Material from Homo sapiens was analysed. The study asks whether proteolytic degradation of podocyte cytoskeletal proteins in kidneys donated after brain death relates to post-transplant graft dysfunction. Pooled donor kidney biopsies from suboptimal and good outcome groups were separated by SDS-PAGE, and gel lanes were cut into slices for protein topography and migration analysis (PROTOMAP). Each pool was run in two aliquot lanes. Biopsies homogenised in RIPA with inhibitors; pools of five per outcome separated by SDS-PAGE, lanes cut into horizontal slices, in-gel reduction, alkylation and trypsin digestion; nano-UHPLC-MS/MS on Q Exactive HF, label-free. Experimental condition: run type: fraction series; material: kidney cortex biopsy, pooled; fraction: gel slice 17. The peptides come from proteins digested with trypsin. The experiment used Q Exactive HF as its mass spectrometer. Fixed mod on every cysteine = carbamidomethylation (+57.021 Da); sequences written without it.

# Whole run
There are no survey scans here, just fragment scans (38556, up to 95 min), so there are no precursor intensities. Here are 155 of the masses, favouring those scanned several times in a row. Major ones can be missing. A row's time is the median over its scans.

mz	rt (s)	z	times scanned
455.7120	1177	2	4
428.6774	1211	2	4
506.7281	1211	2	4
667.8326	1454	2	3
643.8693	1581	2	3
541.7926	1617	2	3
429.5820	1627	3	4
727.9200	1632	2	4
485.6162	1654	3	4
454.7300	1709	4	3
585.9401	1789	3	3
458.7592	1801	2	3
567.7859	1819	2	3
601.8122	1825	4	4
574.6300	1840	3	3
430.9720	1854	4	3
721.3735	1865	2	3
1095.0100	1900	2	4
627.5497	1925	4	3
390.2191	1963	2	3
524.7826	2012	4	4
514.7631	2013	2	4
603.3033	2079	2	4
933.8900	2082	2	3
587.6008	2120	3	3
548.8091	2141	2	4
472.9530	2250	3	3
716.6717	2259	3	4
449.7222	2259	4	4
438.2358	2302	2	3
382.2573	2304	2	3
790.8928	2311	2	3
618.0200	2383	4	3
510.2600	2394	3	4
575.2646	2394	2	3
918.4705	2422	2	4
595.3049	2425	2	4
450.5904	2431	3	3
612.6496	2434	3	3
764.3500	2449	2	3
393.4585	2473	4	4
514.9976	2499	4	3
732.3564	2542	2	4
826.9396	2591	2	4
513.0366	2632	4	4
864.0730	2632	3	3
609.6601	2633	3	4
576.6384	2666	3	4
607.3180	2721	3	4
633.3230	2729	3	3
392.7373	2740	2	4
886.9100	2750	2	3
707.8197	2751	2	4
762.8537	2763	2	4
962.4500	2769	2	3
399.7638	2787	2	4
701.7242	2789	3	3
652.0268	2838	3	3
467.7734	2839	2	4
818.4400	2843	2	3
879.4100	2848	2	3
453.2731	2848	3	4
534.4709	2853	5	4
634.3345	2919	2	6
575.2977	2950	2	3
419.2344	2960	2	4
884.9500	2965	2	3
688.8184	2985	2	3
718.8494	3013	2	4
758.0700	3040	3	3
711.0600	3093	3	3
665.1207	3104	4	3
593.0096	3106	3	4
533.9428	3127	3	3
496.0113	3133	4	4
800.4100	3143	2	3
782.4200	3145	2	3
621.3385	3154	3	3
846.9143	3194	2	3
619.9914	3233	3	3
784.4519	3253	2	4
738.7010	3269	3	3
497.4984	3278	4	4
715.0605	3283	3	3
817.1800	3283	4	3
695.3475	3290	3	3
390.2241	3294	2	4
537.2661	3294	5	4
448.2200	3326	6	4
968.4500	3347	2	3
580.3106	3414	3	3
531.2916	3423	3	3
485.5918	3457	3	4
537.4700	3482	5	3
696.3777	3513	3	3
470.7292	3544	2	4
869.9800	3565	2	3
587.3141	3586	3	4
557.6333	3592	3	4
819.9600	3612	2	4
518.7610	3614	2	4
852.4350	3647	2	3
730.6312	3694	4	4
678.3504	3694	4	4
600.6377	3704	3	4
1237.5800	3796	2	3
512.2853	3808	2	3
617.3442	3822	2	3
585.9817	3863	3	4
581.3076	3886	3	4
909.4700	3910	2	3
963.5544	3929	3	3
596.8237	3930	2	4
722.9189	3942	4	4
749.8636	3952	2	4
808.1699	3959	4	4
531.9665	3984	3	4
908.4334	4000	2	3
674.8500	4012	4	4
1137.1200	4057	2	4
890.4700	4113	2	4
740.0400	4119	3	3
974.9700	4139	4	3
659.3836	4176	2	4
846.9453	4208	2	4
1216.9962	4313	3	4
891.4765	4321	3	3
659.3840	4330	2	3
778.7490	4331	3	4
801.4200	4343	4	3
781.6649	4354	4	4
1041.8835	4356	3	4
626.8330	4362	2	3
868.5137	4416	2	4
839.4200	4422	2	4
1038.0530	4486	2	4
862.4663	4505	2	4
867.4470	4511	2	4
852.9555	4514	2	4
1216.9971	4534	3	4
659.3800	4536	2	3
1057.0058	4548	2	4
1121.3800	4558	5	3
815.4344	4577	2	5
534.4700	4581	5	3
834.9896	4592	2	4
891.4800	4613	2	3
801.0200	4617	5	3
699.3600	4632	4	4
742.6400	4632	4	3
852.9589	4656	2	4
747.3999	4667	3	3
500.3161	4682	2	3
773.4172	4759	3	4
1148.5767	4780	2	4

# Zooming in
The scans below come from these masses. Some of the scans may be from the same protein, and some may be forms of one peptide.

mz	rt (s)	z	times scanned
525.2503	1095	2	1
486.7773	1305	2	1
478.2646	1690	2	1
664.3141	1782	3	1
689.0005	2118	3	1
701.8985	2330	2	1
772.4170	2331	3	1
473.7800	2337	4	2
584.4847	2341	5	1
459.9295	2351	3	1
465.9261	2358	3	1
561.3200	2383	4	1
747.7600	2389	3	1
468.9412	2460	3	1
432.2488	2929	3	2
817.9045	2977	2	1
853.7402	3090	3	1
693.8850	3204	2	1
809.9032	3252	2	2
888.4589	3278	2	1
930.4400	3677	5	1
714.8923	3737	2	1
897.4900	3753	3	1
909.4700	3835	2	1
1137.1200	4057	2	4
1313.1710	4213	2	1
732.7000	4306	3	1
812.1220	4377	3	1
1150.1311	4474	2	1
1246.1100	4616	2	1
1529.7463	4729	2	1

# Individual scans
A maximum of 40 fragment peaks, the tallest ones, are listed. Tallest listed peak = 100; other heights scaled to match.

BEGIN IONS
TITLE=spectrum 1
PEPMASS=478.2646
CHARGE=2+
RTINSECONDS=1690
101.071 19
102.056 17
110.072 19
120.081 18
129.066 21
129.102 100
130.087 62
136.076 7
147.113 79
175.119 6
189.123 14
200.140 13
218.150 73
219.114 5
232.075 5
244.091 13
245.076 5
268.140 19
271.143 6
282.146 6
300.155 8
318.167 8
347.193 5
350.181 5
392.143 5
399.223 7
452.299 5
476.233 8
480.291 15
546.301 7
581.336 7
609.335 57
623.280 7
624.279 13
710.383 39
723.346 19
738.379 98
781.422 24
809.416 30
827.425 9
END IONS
Fragment ions:
147.113 → y1
218.150 → y2
347.193 → y3
476.233 → y4
268.140 → b2
480.291 → b4
609.335 → b5
738.379 → b6
809.416 → b7
129.102 → y1-H2O
130.087 → y1-NH3
200.140 → y2-H2O
350.181 → b3-NH3
452.299 → a4
581.336 → a5
710.383 → a6
781.422 → a7
101.071 → immonium Q
102.056 → immonium E
Best match: [Gln->pyro-Glu]-QRVIEEAK (almost certain)
Protein: Heme oxygenase 1 (HMOX1, P09601)

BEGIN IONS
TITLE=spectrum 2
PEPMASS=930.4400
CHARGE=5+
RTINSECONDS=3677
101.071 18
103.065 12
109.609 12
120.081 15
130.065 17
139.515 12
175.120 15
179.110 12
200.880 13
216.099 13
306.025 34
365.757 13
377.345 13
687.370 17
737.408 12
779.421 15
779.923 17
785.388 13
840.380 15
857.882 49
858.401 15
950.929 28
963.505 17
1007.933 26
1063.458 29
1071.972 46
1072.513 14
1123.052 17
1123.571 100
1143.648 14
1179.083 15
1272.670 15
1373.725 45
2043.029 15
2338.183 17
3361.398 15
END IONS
Fragment ions:
175.120 → y1
1143.648 → y9
1272.670 → y10
1373.725 → y11
687.370 → y11^2
779.421 → y13^2
1123.052 → y19^2
857.882 → b14^2
950.929 → b15^2
1007.933 → b16^2
1071.972 → b17^2
1063.458 → b17-NH3^2
101.071 → a1
216.099 → internal QS
120.081 → immonium F
779.923 → y13^2+i
Best match: QREEQLVSFDSHEEWNQMQSQEDEVAITEQDLELIKER as its M+2 isotope (highly likely)
Protein: Syntaxin-12 (STX12, Q86Y82)

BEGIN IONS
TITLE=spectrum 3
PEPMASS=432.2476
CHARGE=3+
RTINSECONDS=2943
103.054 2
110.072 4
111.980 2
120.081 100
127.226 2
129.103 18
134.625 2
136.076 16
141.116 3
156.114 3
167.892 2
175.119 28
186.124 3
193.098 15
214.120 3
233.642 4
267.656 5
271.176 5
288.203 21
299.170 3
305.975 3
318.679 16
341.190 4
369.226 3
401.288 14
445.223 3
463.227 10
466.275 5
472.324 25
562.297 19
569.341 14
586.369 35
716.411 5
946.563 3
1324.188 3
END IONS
Fragment ions:
175.119 → y1
288.203 → y2
401.288 → y3
472.324 → y4
586.369 → y5
463.227 → b4
562.297 → b5
271.176 → y2-NH3
569.341 → y5-NH3
716.411 → y6-NH3
445.223 → b4-H2O
193.098 → a2
186.124 → internal NV-CO
214.120 → internal NV
299.170 → internal NAL
120.081 → immonium F
136.076 → immonium Y
Best match: GYKNVFNALIR (almost certain)
Protein: Mitochondrial 2-oxoglutarate/malate carrier protein (SLC25A11, Q02978)

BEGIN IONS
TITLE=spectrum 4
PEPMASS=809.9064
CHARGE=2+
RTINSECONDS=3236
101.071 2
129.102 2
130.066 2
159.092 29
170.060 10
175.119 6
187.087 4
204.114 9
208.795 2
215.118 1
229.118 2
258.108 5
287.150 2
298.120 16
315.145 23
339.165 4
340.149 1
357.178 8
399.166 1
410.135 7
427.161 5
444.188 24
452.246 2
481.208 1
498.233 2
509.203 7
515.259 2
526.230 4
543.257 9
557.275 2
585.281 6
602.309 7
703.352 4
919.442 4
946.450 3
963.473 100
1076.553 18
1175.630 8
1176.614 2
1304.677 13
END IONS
Fragment ions:
175.119 → y1
602.309 → y5
703.352 → y6
963.473 → y8
1076.553 → y9
1175.630 → y10
1304.677 → y11
315.145 → b2
444.188 → b3
543.257 → b4
585.281 → y5-NH3
946.450 → y8-NH3
298.120 → b2-NH3
427.161 → b3-NH3
526.230 → b4-NH3
287.150 → a2
515.259 → a4
229.118 → internal EV
258.108 → internal QE
339.165 → internal QEV-H2O
357.178 → internal QEV
101.071 → immonium Q
159.092 → immonium W
Best match: WQEVIPYTPAMQR (almost certain)
Protein: Heme oxygenase 1 (HMOX1, P09601)

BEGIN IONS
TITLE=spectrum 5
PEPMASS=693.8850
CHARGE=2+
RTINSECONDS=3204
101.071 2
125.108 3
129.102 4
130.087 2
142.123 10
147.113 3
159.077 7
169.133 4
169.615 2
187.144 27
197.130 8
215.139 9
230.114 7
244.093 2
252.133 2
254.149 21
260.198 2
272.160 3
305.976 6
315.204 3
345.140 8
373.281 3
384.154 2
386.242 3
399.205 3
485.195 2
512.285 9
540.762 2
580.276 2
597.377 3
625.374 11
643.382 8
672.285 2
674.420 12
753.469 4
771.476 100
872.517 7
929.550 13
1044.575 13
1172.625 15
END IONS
Fragment ions:
147.113 → y1
260.198 → y2
373.281 → y3
674.420 → y6
771.476 → y7
386.242 → y7^2
872.517 → y8
929.550 → y9
1044.575 → y10
1172.625 → y12
215.139 → b2
272.160 → b3
129.102 → y1-H2O
130.087 → y1-NH3
197.130 → b2-H2O
254.149 → b3-H2O
187.144 → a2
159.077 → internal TG
230.114 → internal TGA
244.093 → internal GAD
252.133 → internal PPG
345.140 → internal TGAD
399.205 → internal PPGF
512.285 → internal PPGFL
625.374 → internal PPGFLL
Best match: LTGADGTPPGFLLK (almost certain)
Protein: Mitochondrial 2-oxoglutarate/malate carrier protein (SLC25A11, Q02978)

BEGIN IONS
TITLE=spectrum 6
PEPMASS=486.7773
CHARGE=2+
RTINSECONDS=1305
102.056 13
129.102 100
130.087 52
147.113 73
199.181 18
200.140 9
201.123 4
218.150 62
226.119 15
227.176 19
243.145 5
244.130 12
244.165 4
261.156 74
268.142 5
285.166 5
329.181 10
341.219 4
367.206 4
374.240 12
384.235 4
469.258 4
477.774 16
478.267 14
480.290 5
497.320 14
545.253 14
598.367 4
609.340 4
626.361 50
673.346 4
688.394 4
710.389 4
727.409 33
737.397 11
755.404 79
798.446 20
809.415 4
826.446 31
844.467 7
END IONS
Against scan 1, the neutral mass is about 17.03 Da heavier. Shared peaks include scan 1's y1 and y2. Moved by the same mass: that scan's b2 to 285.166, b4 to 497.320, b5 to 626.361, b6 to 755.404, b7 to 826.446.
Fragment ions:
147.113 → y1
218.150 → y2
688.394 → y6
285.166 → b2
384.235 → b3
497.320 → b4
626.361 → b5
755.404 → b6
826.446 → b7
129.102 → y1-H2O
130.087 → y1-NH3
200.140 → y2-H2O
201.123 → y2-NH3
329.181 → y3-H2O
268.142 → b2-NH3
367.206 → b3-NH3
480.290 → b4-NH3
609.340 → b5-NH3
737.397 → b6-H2O
809.415 → b7-NH3
598.367 → a5
727.409 → a6
798.446 → a7
477.774 → p-H2O^2
478.267 → p-NH3^2
102.056 → immonium E
Best match: QRVIEEAK (almost certain)
Protein: Heme oxygenase 1 (HMOX1, P09601)

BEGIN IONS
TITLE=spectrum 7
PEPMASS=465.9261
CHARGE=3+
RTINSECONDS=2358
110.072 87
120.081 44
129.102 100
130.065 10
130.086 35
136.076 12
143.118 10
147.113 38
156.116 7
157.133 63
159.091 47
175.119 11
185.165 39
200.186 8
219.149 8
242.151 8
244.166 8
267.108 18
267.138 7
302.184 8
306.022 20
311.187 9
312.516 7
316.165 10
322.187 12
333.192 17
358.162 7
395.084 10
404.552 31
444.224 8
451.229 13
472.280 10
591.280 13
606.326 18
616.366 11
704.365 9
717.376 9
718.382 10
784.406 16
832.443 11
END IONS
Fragment ions:
147.113 → y1
333.192 → y2
591.280 → y4
704.365 → y5
832.443 → y6
606.326 → y9^2
404.552 → y9^3
322.187 → b3
451.229 → b4
129.102 → y1-H2O
130.086 → y1-NH3
316.165 → y2-NH3
444.224 → y3-H2O
157.133 → a2
267.108 → internal HE
110.072 → immonium H
159.091 → immonium W
Best match: ALHELKLEEWK (almost certain)
Protein: Complex I assembly factor TIMMDC1, mitochondrial (TIMMDC1, Q9NPL8)

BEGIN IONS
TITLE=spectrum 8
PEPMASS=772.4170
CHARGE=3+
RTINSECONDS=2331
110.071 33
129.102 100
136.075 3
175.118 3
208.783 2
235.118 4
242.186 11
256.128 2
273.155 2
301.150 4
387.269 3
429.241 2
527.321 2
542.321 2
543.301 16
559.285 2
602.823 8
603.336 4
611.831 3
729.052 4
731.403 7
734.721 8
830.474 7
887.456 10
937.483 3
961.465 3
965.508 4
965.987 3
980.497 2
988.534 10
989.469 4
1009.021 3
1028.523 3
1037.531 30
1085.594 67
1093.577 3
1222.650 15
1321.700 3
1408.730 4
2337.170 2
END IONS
Fragment ions:
175.118 → y1
387.269 → y3
603.336 → y5
731.403 → y6
830.474 → y7
988.534 → y9
1085.594 → y10
543.301 → y10^2
1222.650 → y11
611.831 → y11^2
1321.700 → y12
1408.730 → y13
887.456 → y16^2
965.508 → y18^2
1009.021 → y19^2
1037.531 → y20^2
734.721 → y21^3
242.186 → b2
542.321 → b6
1093.577 → b11
602.823 → y11-H2O^2
1028.523 → y20-H2O^2
235.118 → internal HP
256.128 → internal PGT
273.155 → internal KGS
301.150 → internal GSGV
110.071 → immonium H
136.075 → immonium Y
Best match: LKGSGVTTYSVHPGTVQSELVR (almost certain)
Protein: Retinol dehydrogenase 11 (RDH11, Q8TC12)

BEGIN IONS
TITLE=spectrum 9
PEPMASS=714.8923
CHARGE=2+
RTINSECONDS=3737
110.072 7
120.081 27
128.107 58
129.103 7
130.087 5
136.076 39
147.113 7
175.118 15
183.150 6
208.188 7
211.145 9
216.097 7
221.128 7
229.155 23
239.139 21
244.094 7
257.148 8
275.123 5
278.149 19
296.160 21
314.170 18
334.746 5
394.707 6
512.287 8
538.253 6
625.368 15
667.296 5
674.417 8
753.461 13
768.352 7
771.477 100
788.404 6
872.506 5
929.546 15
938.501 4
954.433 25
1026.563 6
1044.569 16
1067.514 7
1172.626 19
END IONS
Compared with scan 5, the neutral mass is about 42.01 Da heavier. Shared peaks include that scan's y1, y6, y7, y9, y10 and y12. Moved by the same mass: that scan's b2 to 257.148, b3 to 314.170.
Fragment ions:
147.113 → y1
674.417 → y6
771.477 → y7
929.546 → y9
1044.569 → y10
1172.626 → y12
257.148 → b2
314.170 → b3
129.103 → y1-H2O
130.087 → y1-NH3
1026.563 → y10-H2O
239.139 → b2-H2O
296.160 → b3-H2O
128.107 → a1
229.155 → a2
244.094 → internal GAD
512.287 → internal PPGFL
625.368 → internal PPGFLL
120.081 → immonium F
Best match: [Acetyl]-LTGADGTPPGFLLK (highly likely)
Protein: Mitochondrial 2-oxoglutarate/malate carrier protein (SLC25A11, Q02978)

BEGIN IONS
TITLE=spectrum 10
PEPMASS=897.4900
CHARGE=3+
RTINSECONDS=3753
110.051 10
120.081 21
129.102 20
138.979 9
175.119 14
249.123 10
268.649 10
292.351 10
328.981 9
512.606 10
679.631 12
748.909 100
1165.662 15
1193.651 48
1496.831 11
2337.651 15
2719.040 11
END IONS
Fragment ions:
175.119 → y1
1496.831 → y13
748.909 → y13^2
1193.651 → b11
1165.662 → a11
120.081 → immonium F
Best match: NAEGKRPVELVPPESPLAQLFLER as its M+1 isotope (about even)
Protein: Ankyrin repeat and SOCS box protein 9 (ASB9, Q96DX5), if the peptide is right

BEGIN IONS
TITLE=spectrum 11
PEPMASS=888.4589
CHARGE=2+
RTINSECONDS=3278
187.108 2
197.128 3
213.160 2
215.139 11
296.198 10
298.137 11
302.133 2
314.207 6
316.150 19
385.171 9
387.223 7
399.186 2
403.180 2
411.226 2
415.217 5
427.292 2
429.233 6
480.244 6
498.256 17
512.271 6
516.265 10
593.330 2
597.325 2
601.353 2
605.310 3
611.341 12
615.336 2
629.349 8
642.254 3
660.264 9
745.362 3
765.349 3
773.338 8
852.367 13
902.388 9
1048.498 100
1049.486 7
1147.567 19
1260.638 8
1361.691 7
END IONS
Fragment ions:
605.310 → y5
765.349 → y6
852.367 → y7
1048.498 → y9
1147.567 → y10
1260.638 → y11
1361.691 → y12
316.150 → b3
415.217 → b4
516.265 → b5
629.349 → b6
298.137 → b3-H2O
498.256 → b5-H2O
611.341 → b6-H2O
387.223 → a4
601.353 → a6
187.108 → internal VS
197.128 → internal VP
213.160 → internal LV
215.139 → internal TL
296.198 → internal VPV
302.133 → internal SDV
314.207 → internal VTL
403.180 → internal SDVT
429.233 → internal DVTL
660.264 → internal PVSCSE
Best match: LSDVTLVPVSCSELEK (almost certain)
Protein: Putative hydrolase DDAH2 (DDAH2, O95865)

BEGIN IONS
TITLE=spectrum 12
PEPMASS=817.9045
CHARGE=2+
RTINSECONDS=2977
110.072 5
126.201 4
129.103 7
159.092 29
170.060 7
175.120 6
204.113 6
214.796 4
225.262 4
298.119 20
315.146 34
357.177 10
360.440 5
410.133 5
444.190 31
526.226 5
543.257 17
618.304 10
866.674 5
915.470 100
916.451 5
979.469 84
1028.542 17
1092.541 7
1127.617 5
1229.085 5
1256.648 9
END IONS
Against scan 4, the neutral mass is about 16.00 Da heavier. Recurring here: scan 4's b2, b3, b4 and y1. Moved by the same mass: that scan's y5 to 618.304, y8 to 979.469, y9 to 1092.541.
Fragment ions:
175.120 → y1
618.304 → y5
979.469 → y8
1092.541 → y9
315.146 → b2
444.190 → b3
543.257 → b4
916.451 → b7
915.470 → y8-CH4SO
1127.617 → y10-CH4SO
298.119 → b2-NH3
526.226 → b4-NH3
357.177 → internal QEV
159.092 → immonium W
Best match: WQEVIPYTPAM[Oxidation]QR (almost certain)
Protein: Heme oxygenase 1 (HMOX1, P09601)

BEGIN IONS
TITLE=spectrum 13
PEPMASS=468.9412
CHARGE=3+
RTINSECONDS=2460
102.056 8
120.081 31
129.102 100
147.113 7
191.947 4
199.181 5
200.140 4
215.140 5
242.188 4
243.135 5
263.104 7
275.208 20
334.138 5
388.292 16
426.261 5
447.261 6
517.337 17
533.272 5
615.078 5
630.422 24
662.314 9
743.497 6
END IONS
Fragment ions:
147.113 → y1
275.208 → y2
388.292 → y3
517.337 → y4
630.422 → y5
743.497 → y6
200.140 → b2
533.272 → b5
662.314 → b6
129.102 → y1-H2O
215.140 → internal EL-CO
242.188 → internal IK
243.135 → internal EL
263.104 → internal FD
334.138 → internal FDA
102.056 → immonium E
120.081 → immonium F
Best match: AKFDAELLEIKK (almost certain)
Protein: RWD domain-containing protein 1 (RWDD1, Q9H446)

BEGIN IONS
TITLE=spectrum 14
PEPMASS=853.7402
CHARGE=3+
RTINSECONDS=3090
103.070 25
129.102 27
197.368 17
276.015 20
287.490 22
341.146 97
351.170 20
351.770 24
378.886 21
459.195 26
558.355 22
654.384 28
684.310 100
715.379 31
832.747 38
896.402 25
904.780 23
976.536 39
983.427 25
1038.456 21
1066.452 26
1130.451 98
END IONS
Fragment ions:
976.536 → y9
715.379 → y13^2
459.195 → b3
684.310 → b5
896.402 → b7
983.427 → b8
1130.451 → b9
129.102 → y1-H2O
341.146 → internal QPD
Best match: [Acetyl]-MERPQPDSM[Oxidation]PQDLSEALKEATK (highly likely)
Protein: Heme oxygenase 1 (HMOX1, P09601)

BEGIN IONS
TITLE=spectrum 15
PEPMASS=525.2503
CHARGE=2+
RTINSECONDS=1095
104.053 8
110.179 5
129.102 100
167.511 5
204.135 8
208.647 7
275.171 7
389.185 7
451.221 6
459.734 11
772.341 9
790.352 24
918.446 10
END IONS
Fragment ions:
204.135 → y2
275.171 → y3
790.352 → y7
918.446 → y8
459.734 → y8^2
389.185 → b3
129.102 → y1-H2O
772.341 → y7-H2O
451.221 → y8-NH3^2
104.053 → immonium M
Best match: MKEEEQAGK (almost certain)
Protein: RWD domain-containing protein 1 (RWDD1, Q9H446)

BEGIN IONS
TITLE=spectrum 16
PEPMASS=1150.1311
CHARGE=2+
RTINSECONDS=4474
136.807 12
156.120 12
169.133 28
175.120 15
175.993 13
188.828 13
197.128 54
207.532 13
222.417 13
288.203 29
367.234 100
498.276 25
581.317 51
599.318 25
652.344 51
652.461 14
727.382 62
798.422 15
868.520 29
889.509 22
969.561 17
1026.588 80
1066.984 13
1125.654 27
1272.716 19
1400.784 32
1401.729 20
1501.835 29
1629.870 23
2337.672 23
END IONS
Fragment ions:
175.120 → y1
288.203 → y2
868.520 → y8
969.561 → y9
1026.588 → y10
1125.654 → y11
1272.716 → y12
1400.784 → y14
1501.835 → y15
1629.870 → y17
197.128 → b2
367.234 → b4
498.276 → b5
599.318 → b6
727.382 → b8
798.422 → b9
581.317 → b6-H2O
652.344 → b7-H2O
169.133 → a2
Best match: [Delta:H(2)C(2)]-AVIGMTAGATGAFVGTPAEVALIR (highly likely)
Protein: Mitochondrial 2-oxoglutarate/malate carrier protein (SLC25A11, Q02978)

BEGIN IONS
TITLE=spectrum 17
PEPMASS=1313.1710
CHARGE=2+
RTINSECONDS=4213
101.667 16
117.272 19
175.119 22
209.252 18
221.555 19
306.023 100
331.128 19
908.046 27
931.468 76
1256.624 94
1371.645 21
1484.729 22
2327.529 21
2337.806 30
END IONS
Fragment ions:
175.119 → y1
931.468 → y8
1256.624 → y11
1371.645 → y12
1484.729 → y13
Best match: SILTDNPTWIIDPIDGTTNFVHR (about even)
Protein: Inositol monophosphatase 1 (IMPA1, P29218), if the peptide is right

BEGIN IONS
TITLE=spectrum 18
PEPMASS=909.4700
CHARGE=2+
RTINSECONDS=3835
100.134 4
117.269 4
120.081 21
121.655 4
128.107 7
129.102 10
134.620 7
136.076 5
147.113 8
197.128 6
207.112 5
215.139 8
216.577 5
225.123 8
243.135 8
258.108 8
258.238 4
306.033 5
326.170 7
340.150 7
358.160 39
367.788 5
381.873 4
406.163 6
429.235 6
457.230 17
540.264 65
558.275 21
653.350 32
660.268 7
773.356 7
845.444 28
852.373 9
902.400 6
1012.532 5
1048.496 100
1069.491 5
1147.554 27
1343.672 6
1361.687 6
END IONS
Relative to scan 11, this peptide measures about 42.02 Da heavier. The peaks in common include that scan's y7, y9, y10 and y12. Shifted by that mass: scan 11's b4 to 457.230, b5 to 558.275.
Fragment ions:
147.113 → y1
852.373 → y7
1048.496 → y9
1147.554 → y10
1361.687 → y12
243.135 → b2
358.160 → b3
457.230 → b4
558.275 → b5
129.102 → y1-H2O
1343.672 → y12-H2O
225.123 → b2-H2O
340.150 → b3-H2O
540.264 → b5-H2O
653.350 → b6-H2O
128.107 → a1
215.139 → a2
429.235 → a4
197.128 → internal VP
660.268 → internal PVSCSE
Best match: [Acetyl]-LSDVTLVPVSCSELEK (highly likely)
Protein: Putative hydrolase DDAH2 (DDAH2, O95865)

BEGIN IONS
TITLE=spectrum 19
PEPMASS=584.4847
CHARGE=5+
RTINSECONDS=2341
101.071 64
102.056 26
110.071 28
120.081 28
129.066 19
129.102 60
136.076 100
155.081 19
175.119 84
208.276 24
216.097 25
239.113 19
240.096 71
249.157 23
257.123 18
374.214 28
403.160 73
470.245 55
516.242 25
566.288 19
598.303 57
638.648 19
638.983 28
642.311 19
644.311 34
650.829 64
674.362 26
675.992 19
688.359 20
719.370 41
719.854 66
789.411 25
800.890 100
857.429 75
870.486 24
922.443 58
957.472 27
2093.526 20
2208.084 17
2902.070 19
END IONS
Fragment ions:
175.119 → y1
470.245 → y4
598.303 → y5
650.829 → y11^2
800.890 → y13^2
857.429 → y14^2
957.472 → y16^2
638.648 → y16^3
257.123 → b2
642.311 → y11-NH3^2
239.113 → b2-H2O
240.096 → b2-NH3
403.160 → b3-NH3
516.242 → b4-NH3
644.311 → b5-H2O
101.071 → a1
216.097 → internal QS
102.056 → immonium E
110.071 → immonium H
120.081 → immonium F
136.076 → immonium Y
638.983 → y16^3+i
Best match: QQYIEQSQAEIYHNRFDAVQSAHR (highly likely)
Protein: Complex I assembly factor TIMMDC1, mitochondrial (TIMMDC1, Q9NPL8)

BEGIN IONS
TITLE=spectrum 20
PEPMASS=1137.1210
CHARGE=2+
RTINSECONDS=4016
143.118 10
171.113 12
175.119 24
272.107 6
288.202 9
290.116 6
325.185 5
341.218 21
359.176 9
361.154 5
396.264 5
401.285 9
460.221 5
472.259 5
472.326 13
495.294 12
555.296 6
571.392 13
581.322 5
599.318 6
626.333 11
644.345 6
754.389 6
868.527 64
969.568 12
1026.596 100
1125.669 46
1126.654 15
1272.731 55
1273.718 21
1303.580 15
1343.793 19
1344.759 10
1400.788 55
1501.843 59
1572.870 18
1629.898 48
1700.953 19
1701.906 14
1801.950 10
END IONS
Compared with scan 16, the neutral mass is about 26.02 Da lighter. Recurring here: that scan's y8, y9, y10, y11, y12, y14, y15 and y17. Moved by the same mass: that scan's b2 to 171.113, b4 to 341.218, b5 to 472.259.
Fragment ions:
175.119 → y1
288.202 → y2
401.285 → y3
472.326 → y4
571.392 → y5
868.527 → y8
969.568 → y9
1026.596 → y10
1125.669 → y11
1272.731 → y12
1400.788 → y14
1501.843 → y15
1572.870 → y16
1629.898 → y17
1700.953 → y18
171.113 → b2
341.218 → b4
472.259 → b5
644.345 → b7
555.296 → b6-H2O
626.333 → b7-H2O
754.389 → b9-H2O
143.118 → a2
272.107 → internal GMT-H2O
290.116 → internal GMT
361.154 → internal GMTA
Best match: AVIGMTAGATGAFVGTPAEVALIR (almost certain)
Protein: Mitochondrial 2-oxoglutarate/malate carrier protein (SLC25A11, Q02978)

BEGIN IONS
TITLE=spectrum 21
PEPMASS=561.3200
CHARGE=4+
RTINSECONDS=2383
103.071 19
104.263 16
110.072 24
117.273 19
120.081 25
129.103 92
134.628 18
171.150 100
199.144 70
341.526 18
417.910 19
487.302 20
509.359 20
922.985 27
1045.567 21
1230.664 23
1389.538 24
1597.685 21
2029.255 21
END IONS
Fragment ions:
487.302 → y4
1045.567 → y9
1230.664 → y11
922.985 → y18^2
199.144 → b2
171.150 → a2
Best match: VVVVTGANTGIGKETAKELAQR as its M+1 isotope (about even)
Protein: Retinol dehydrogenase 11 (RDH11, Q8TC12), if the peptide is right

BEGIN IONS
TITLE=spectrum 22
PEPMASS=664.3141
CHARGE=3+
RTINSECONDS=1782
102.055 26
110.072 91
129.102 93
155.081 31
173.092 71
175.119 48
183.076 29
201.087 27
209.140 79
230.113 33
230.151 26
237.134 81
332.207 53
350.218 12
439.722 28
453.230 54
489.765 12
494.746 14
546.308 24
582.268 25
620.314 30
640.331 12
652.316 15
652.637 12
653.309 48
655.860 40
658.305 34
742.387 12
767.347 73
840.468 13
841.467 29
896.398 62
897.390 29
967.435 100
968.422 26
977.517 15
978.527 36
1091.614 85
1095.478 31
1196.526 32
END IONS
Fragment ions:
175.119 → y1
453.230 → y3
582.268 → y4
653.309 → y5
767.347 → y6
896.398 → y7
967.435 → y8
1095.478 → y9
1196.526 → y10
201.087 → b2
183.076 → b2-H2O
640.331 → b6-H2O
439.722 → b8-H2O^2
102.055 → a1
173.092 → a2
658.305 → p-H2O^3
209.140 → internal VH-CO
230.113 → internal TQ
230.151 → internal TK
237.134 → internal VH
110.072 → immonium H
Best match: EATKEVHTQAENAEFMR (almost certain)
Protein: Heme oxygenase 1 (HMOX1, P09601)

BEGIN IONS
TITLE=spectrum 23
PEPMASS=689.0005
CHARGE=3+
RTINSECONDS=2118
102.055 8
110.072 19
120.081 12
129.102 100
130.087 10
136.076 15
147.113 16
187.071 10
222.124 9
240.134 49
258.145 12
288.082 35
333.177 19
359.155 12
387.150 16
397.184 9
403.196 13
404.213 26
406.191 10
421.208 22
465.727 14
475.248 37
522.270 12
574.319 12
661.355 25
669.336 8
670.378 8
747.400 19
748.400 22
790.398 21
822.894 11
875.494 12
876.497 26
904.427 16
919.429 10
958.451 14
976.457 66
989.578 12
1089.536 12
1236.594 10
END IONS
Fragment ions:
147.113 → y1
333.177 → y3
404.213 → y4
475.248 → y5
574.319 → y6
661.355 → y7
790.398 → y8
919.429 → y9
822.894 → y16^2
904.427 → y17^2
258.145 → b2
421.208 → b3
976.457 → b8
1089.536 → b9
129.102 → y1-H2O
130.087 → y1-NH3
240.134 → b2-H2O
403.196 → b3-H2O
406.191 → b7-H2O^2
102.055 → a1
187.071 → internal GE
669.336 → internal PSHSFI
110.072 → immonium H
120.081 → immonium F
136.076 → immonium Y
Best match: EKYPSHSFIGEESVAAGEK (almost certain)
Protein: Inositol monophosphatase 1 (IMPA1, P29218)
Probably mixed in: DGDVIKTEGATLR (2+, m/z 687.86): b3 288.082, b4 387.150, y7 747.400, y8 875.494

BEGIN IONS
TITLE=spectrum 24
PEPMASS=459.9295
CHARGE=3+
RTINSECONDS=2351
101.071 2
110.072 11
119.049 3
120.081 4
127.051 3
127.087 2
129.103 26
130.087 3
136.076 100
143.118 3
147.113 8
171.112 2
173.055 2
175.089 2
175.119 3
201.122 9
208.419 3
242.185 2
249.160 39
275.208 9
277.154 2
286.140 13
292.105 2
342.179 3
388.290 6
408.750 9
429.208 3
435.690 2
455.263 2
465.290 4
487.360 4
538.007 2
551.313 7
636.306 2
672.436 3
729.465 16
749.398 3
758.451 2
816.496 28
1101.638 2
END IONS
Fragment ions:
147.113 → y1
275.208 → y2
388.290 → y3
487.360 → y4
672.436 → y6
729.465 → y7
816.496 → y8
408.750 → y8^2
465.290 → y9^2
1101.638 → y11
551.313 → y11^2
277.154 → b2
129.103 → y1-H2O
130.087 → y1-NH3
249.160 → a2
143.118 → internal LG-CO
171.112 → internal LG
173.055 → internal GD
201.122 → internal LS
242.185 → internal LK
286.140 → internal LGD
342.179 → internal GGQV
101.071 → immonium Q
136.076 → immonium Y
Best match: YLGDLSGGQVLKK (almost certain)
Protein: Heme oxygenase 1 (HMOX1, P09601)

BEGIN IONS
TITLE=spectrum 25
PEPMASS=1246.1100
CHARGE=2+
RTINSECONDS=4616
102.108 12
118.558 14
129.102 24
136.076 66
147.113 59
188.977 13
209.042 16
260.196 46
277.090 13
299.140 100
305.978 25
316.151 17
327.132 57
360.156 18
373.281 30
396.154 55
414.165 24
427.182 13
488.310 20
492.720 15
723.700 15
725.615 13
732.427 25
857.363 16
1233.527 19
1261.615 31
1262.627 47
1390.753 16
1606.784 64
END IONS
Fragment ions:
147.113 → y1
260.196 → y2
373.281 → y3
488.310 → y4
732.427 → y6
1261.615 → y11
327.132 → b2
414.165 → b3
129.102 → y1-H2O
396.154 → b3-H2O
299.140 → a2
316.151 → internal SLD
360.156 → internal DLM
136.076 → immonium Y
1262.627 → y11+i
Best match: YYSLDELSEKGIEDDLMDLIK as its M+2 isotope (highly likely)
Protein: Serine/threonine-protein phosphatase CPPED1 (CPPED1, Q9BRF8)

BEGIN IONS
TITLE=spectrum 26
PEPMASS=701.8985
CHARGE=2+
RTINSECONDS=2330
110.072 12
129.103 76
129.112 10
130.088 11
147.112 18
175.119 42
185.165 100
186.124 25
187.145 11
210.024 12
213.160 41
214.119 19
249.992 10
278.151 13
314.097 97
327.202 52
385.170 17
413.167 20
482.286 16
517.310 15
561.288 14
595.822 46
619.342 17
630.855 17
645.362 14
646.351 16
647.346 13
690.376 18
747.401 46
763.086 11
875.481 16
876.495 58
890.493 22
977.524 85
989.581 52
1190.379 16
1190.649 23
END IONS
Fragment ions:
175.119 → y1
482.286 → y4
619.342 → y5
690.376 → y6
890.493 → y8
977.524 → y9
1190.649 → y11
595.822 → y11^2
645.362 → y12^2
213.160 → b2
327.202 → b3
185.165 → a2
186.124 → internal VN-CO
214.119 → internal VN
110.072 → immonium H
129.112 → immonium R
Best match: IVNVSSLAHHLGR (almost certain)
Protein: Retinol dehydrogenase 11 (RDH11, Q8TC12)

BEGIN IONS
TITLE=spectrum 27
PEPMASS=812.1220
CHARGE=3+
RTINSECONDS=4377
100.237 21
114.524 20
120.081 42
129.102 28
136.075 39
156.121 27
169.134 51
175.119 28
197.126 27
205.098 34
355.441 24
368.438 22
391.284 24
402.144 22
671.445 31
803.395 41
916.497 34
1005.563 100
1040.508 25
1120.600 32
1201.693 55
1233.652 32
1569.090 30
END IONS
Fragment ions:
671.445 → y6
1005.563 → y9
1201.693 → y11
205.098 → b2
1120.600 → b11
1233.652 → b12
129.102 → y1-H2O
120.081 → immonium F
136.075 → immonium Y
Best match: FGLPSPDHVLGLPVGNYVQLLAK (about even)
Protein: NADH-cytochrome b5 reductase 2 (CYB5R2, Q6BCY4), if the peptide is right

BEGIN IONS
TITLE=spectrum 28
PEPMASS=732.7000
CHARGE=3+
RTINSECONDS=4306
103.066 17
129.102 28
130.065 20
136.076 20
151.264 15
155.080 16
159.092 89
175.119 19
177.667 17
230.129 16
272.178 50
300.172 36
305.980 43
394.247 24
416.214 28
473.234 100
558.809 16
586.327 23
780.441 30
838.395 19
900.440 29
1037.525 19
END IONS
Fragment ions: no assignments
Best match: unknown

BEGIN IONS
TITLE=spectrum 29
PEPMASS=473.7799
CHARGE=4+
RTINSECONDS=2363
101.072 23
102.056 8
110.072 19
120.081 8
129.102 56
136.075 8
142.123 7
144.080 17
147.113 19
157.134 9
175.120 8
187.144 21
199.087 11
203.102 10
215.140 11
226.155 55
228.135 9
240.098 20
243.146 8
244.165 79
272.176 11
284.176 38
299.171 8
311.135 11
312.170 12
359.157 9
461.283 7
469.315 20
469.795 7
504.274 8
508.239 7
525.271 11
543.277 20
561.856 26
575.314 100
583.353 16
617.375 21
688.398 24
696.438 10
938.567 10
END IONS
Fragment ions:
147.113 → y1
244.165 → y2
469.315 → y4
583.353 → y5
696.438 → y6
938.567 → y8
469.795 → y8^2
561.856 → y10^2
215.140 → b2
543.277 → b5
129.102 → y1-H2O
226.155 → y2-H2O
461.283 → y8-NH3^2
617.375 → y11-NH3^2
525.271 → b5-H2O
187.144 → a2
299.171 → internal QAV
359.157 → internal TEQ
101.072 → immonium Q
102.056 → immonium E
Best match: LTEQAVQAINKLNPKPK (almost certain)
Protein: Serine/threonine-protein phosphatase CPPED1 (CPPED1, Q9BRF8)

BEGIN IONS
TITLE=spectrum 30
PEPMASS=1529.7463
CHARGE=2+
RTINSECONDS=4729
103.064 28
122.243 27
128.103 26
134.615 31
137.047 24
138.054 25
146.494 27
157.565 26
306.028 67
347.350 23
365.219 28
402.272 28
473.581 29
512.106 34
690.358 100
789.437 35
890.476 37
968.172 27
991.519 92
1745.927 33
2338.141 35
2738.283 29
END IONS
Fragment ions:
402.272 → y4
690.358 → y6
789.437 → y7
890.476 → y8
991.519 → y9
1745.927 → y16
Best match: TLMEDVENSFFLNVNSQVTTVCQALAK (about even)
Protein: Palmitoyl-protein thioesterase 1 (PPT1, P50897), if the peptide is right

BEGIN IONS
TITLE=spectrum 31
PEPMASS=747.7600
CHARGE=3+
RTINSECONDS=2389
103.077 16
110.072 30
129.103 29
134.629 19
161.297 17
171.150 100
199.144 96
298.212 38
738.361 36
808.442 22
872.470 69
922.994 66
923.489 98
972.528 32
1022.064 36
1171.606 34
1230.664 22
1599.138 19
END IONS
Fragment ions:
808.442 → y15^2
872.470 → y17^2
922.994 → y18^2
972.528 → y19^2
1022.064 → y20^2
199.144 → b2
298.212 → b3
171.150 → a2
923.489 → y18^2+i
Best match: VVVVTGANTGIGKETAKELAQR (highly likely)
Protein: Retinol dehydrogenase 11 (RDH11, Q8TC12)

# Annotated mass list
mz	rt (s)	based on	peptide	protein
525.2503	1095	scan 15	MKEEEQAGK	RWDD1
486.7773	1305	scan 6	QRVIEEAK	HMOX1
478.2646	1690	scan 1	[Gln->pyro-Glu]-QRVIEEAK	HMOX1
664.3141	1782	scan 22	EATKEVHTQAENAEFMR	HMOX1
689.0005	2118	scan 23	EKYPSHSFIGEESVAAGEK	IMPA1
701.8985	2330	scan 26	IVNVSSLAHHLGR	RDH11
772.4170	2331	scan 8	LKGSGVTTYSVHPGTVQSELVR	RDH11
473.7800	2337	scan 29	LTEQAVQAINKLNPKPK	CPPED1
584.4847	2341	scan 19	QQYIEQSQAEIYHNRFDAVQSAHR	TIMMDC1
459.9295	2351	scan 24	YLGDLSGGQVLKK	HMOX1
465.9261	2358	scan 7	ALHELKLEEWK	TIMMDC1
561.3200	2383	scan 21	VVVVTGANTGIGKETAKELAQR as its M+1 isotope (uncertain)	RDH11, if the peptide is right
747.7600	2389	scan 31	VVVVTGANTGIGKETAKELAQR	RDH11
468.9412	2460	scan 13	AKFDAELLEIKK	RWDD1
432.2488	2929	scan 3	GYKNVFNALIR	SLC25A11
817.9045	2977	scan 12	WQEVIPYTPAM[Oxidation]QR	HMOX1
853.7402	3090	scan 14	[Acetyl]-MERPQPDSM[Oxidation]PQDLSEALKEATK	HMOX1
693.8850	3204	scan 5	LTGADGTPPGFLLK	SLC25A11
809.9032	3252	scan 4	WQEVIPYTPAMQR	HMOX1
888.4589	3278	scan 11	LSDVTLVPVSCSELEK	DDAH2
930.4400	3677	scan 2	QREEQLVSFDSHEEWNQMQSQEDEVAITEQDLELIKER as its M+2 isotope	STX12
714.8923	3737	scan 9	[Acetyl]-LTGADGTPPGFLLK	SLC25A11
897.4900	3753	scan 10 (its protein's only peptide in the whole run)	NAEGKRPVELVPPESPLAQLFLER as its M+1 isotope (uncertain)	ASB9, if the peptide is right (rests on one peptide)
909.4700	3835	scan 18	[Acetyl]-LSDVTLVPVSCSELEK	DDAH2
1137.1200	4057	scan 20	AVIGMTAGATGAFVGTPAEVALIR	SLC25A11
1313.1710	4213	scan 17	SILTDNPTWIIDPIDGTTNFVHR (uncertain)	IMPA1, if the peptide is right
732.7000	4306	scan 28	no label	-
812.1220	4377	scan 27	FGLPSPDHVLGLPVGNYVQLLAK (uncertain)	CYB5R2, if the peptide is right
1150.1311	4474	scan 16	[Delta:H(2)C(2)]-AVIGMTAGATGAFVGTPAEVALIR	SLC25A11
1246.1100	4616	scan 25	YYSLDELSEKGIEDDLMDLIK as its M+2 isotope	CPPED1
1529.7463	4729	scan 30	TLMEDVENSFFLNVNSQVTTVCQALAK (uncertain)	PPT1, if the peptide is right

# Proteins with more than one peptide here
- Scans 1, 4, 6, 12, 14, 22 and 24: 5 peptides of Heme oxygenase 1 (HMOX1, P09601). These scans cover residues 1-35, 101-113, 137-149 and 197-204 of its 288 residues.
- Scans 3, 5, 9, 16 and 20: 3 peptides of Mitochondrial 2-oxoglutarate/malate carrier protein (SLC25A11, Q02978). These scans cover residues 109-146 and 160-170 of its 314 residues.
- Scans 7 and 19: 2 peptides of Complex I assembly factor TIMMDC1, mitochondrial (TIMMDC1, Q9NPL8). These scans cover residues 102-125 and 227-237 of its 285 residues.
- Scans 8, 26 and 31: 3 peptides of Retinol dehydrogenase 11 (RDH11, Q8TC12). These scans cover residues 43-64, 172-184 and 220-241 of its 318 residues. Scan 21 may belong here too.
- Scans 13 and 15: 2 peptides of RWD domain-containing protein 1 (RWDD1, Q9H446). These scans cover residues 156-167 and 170-178 of its 243 residues.
- Scans 25 and 29: 2 peptides of Serine/threonine-protein phosphatase CPPED1 (CPPED1, Q9BRF8). These scans cover residues 67-83 and 292-312 of its 314 residues.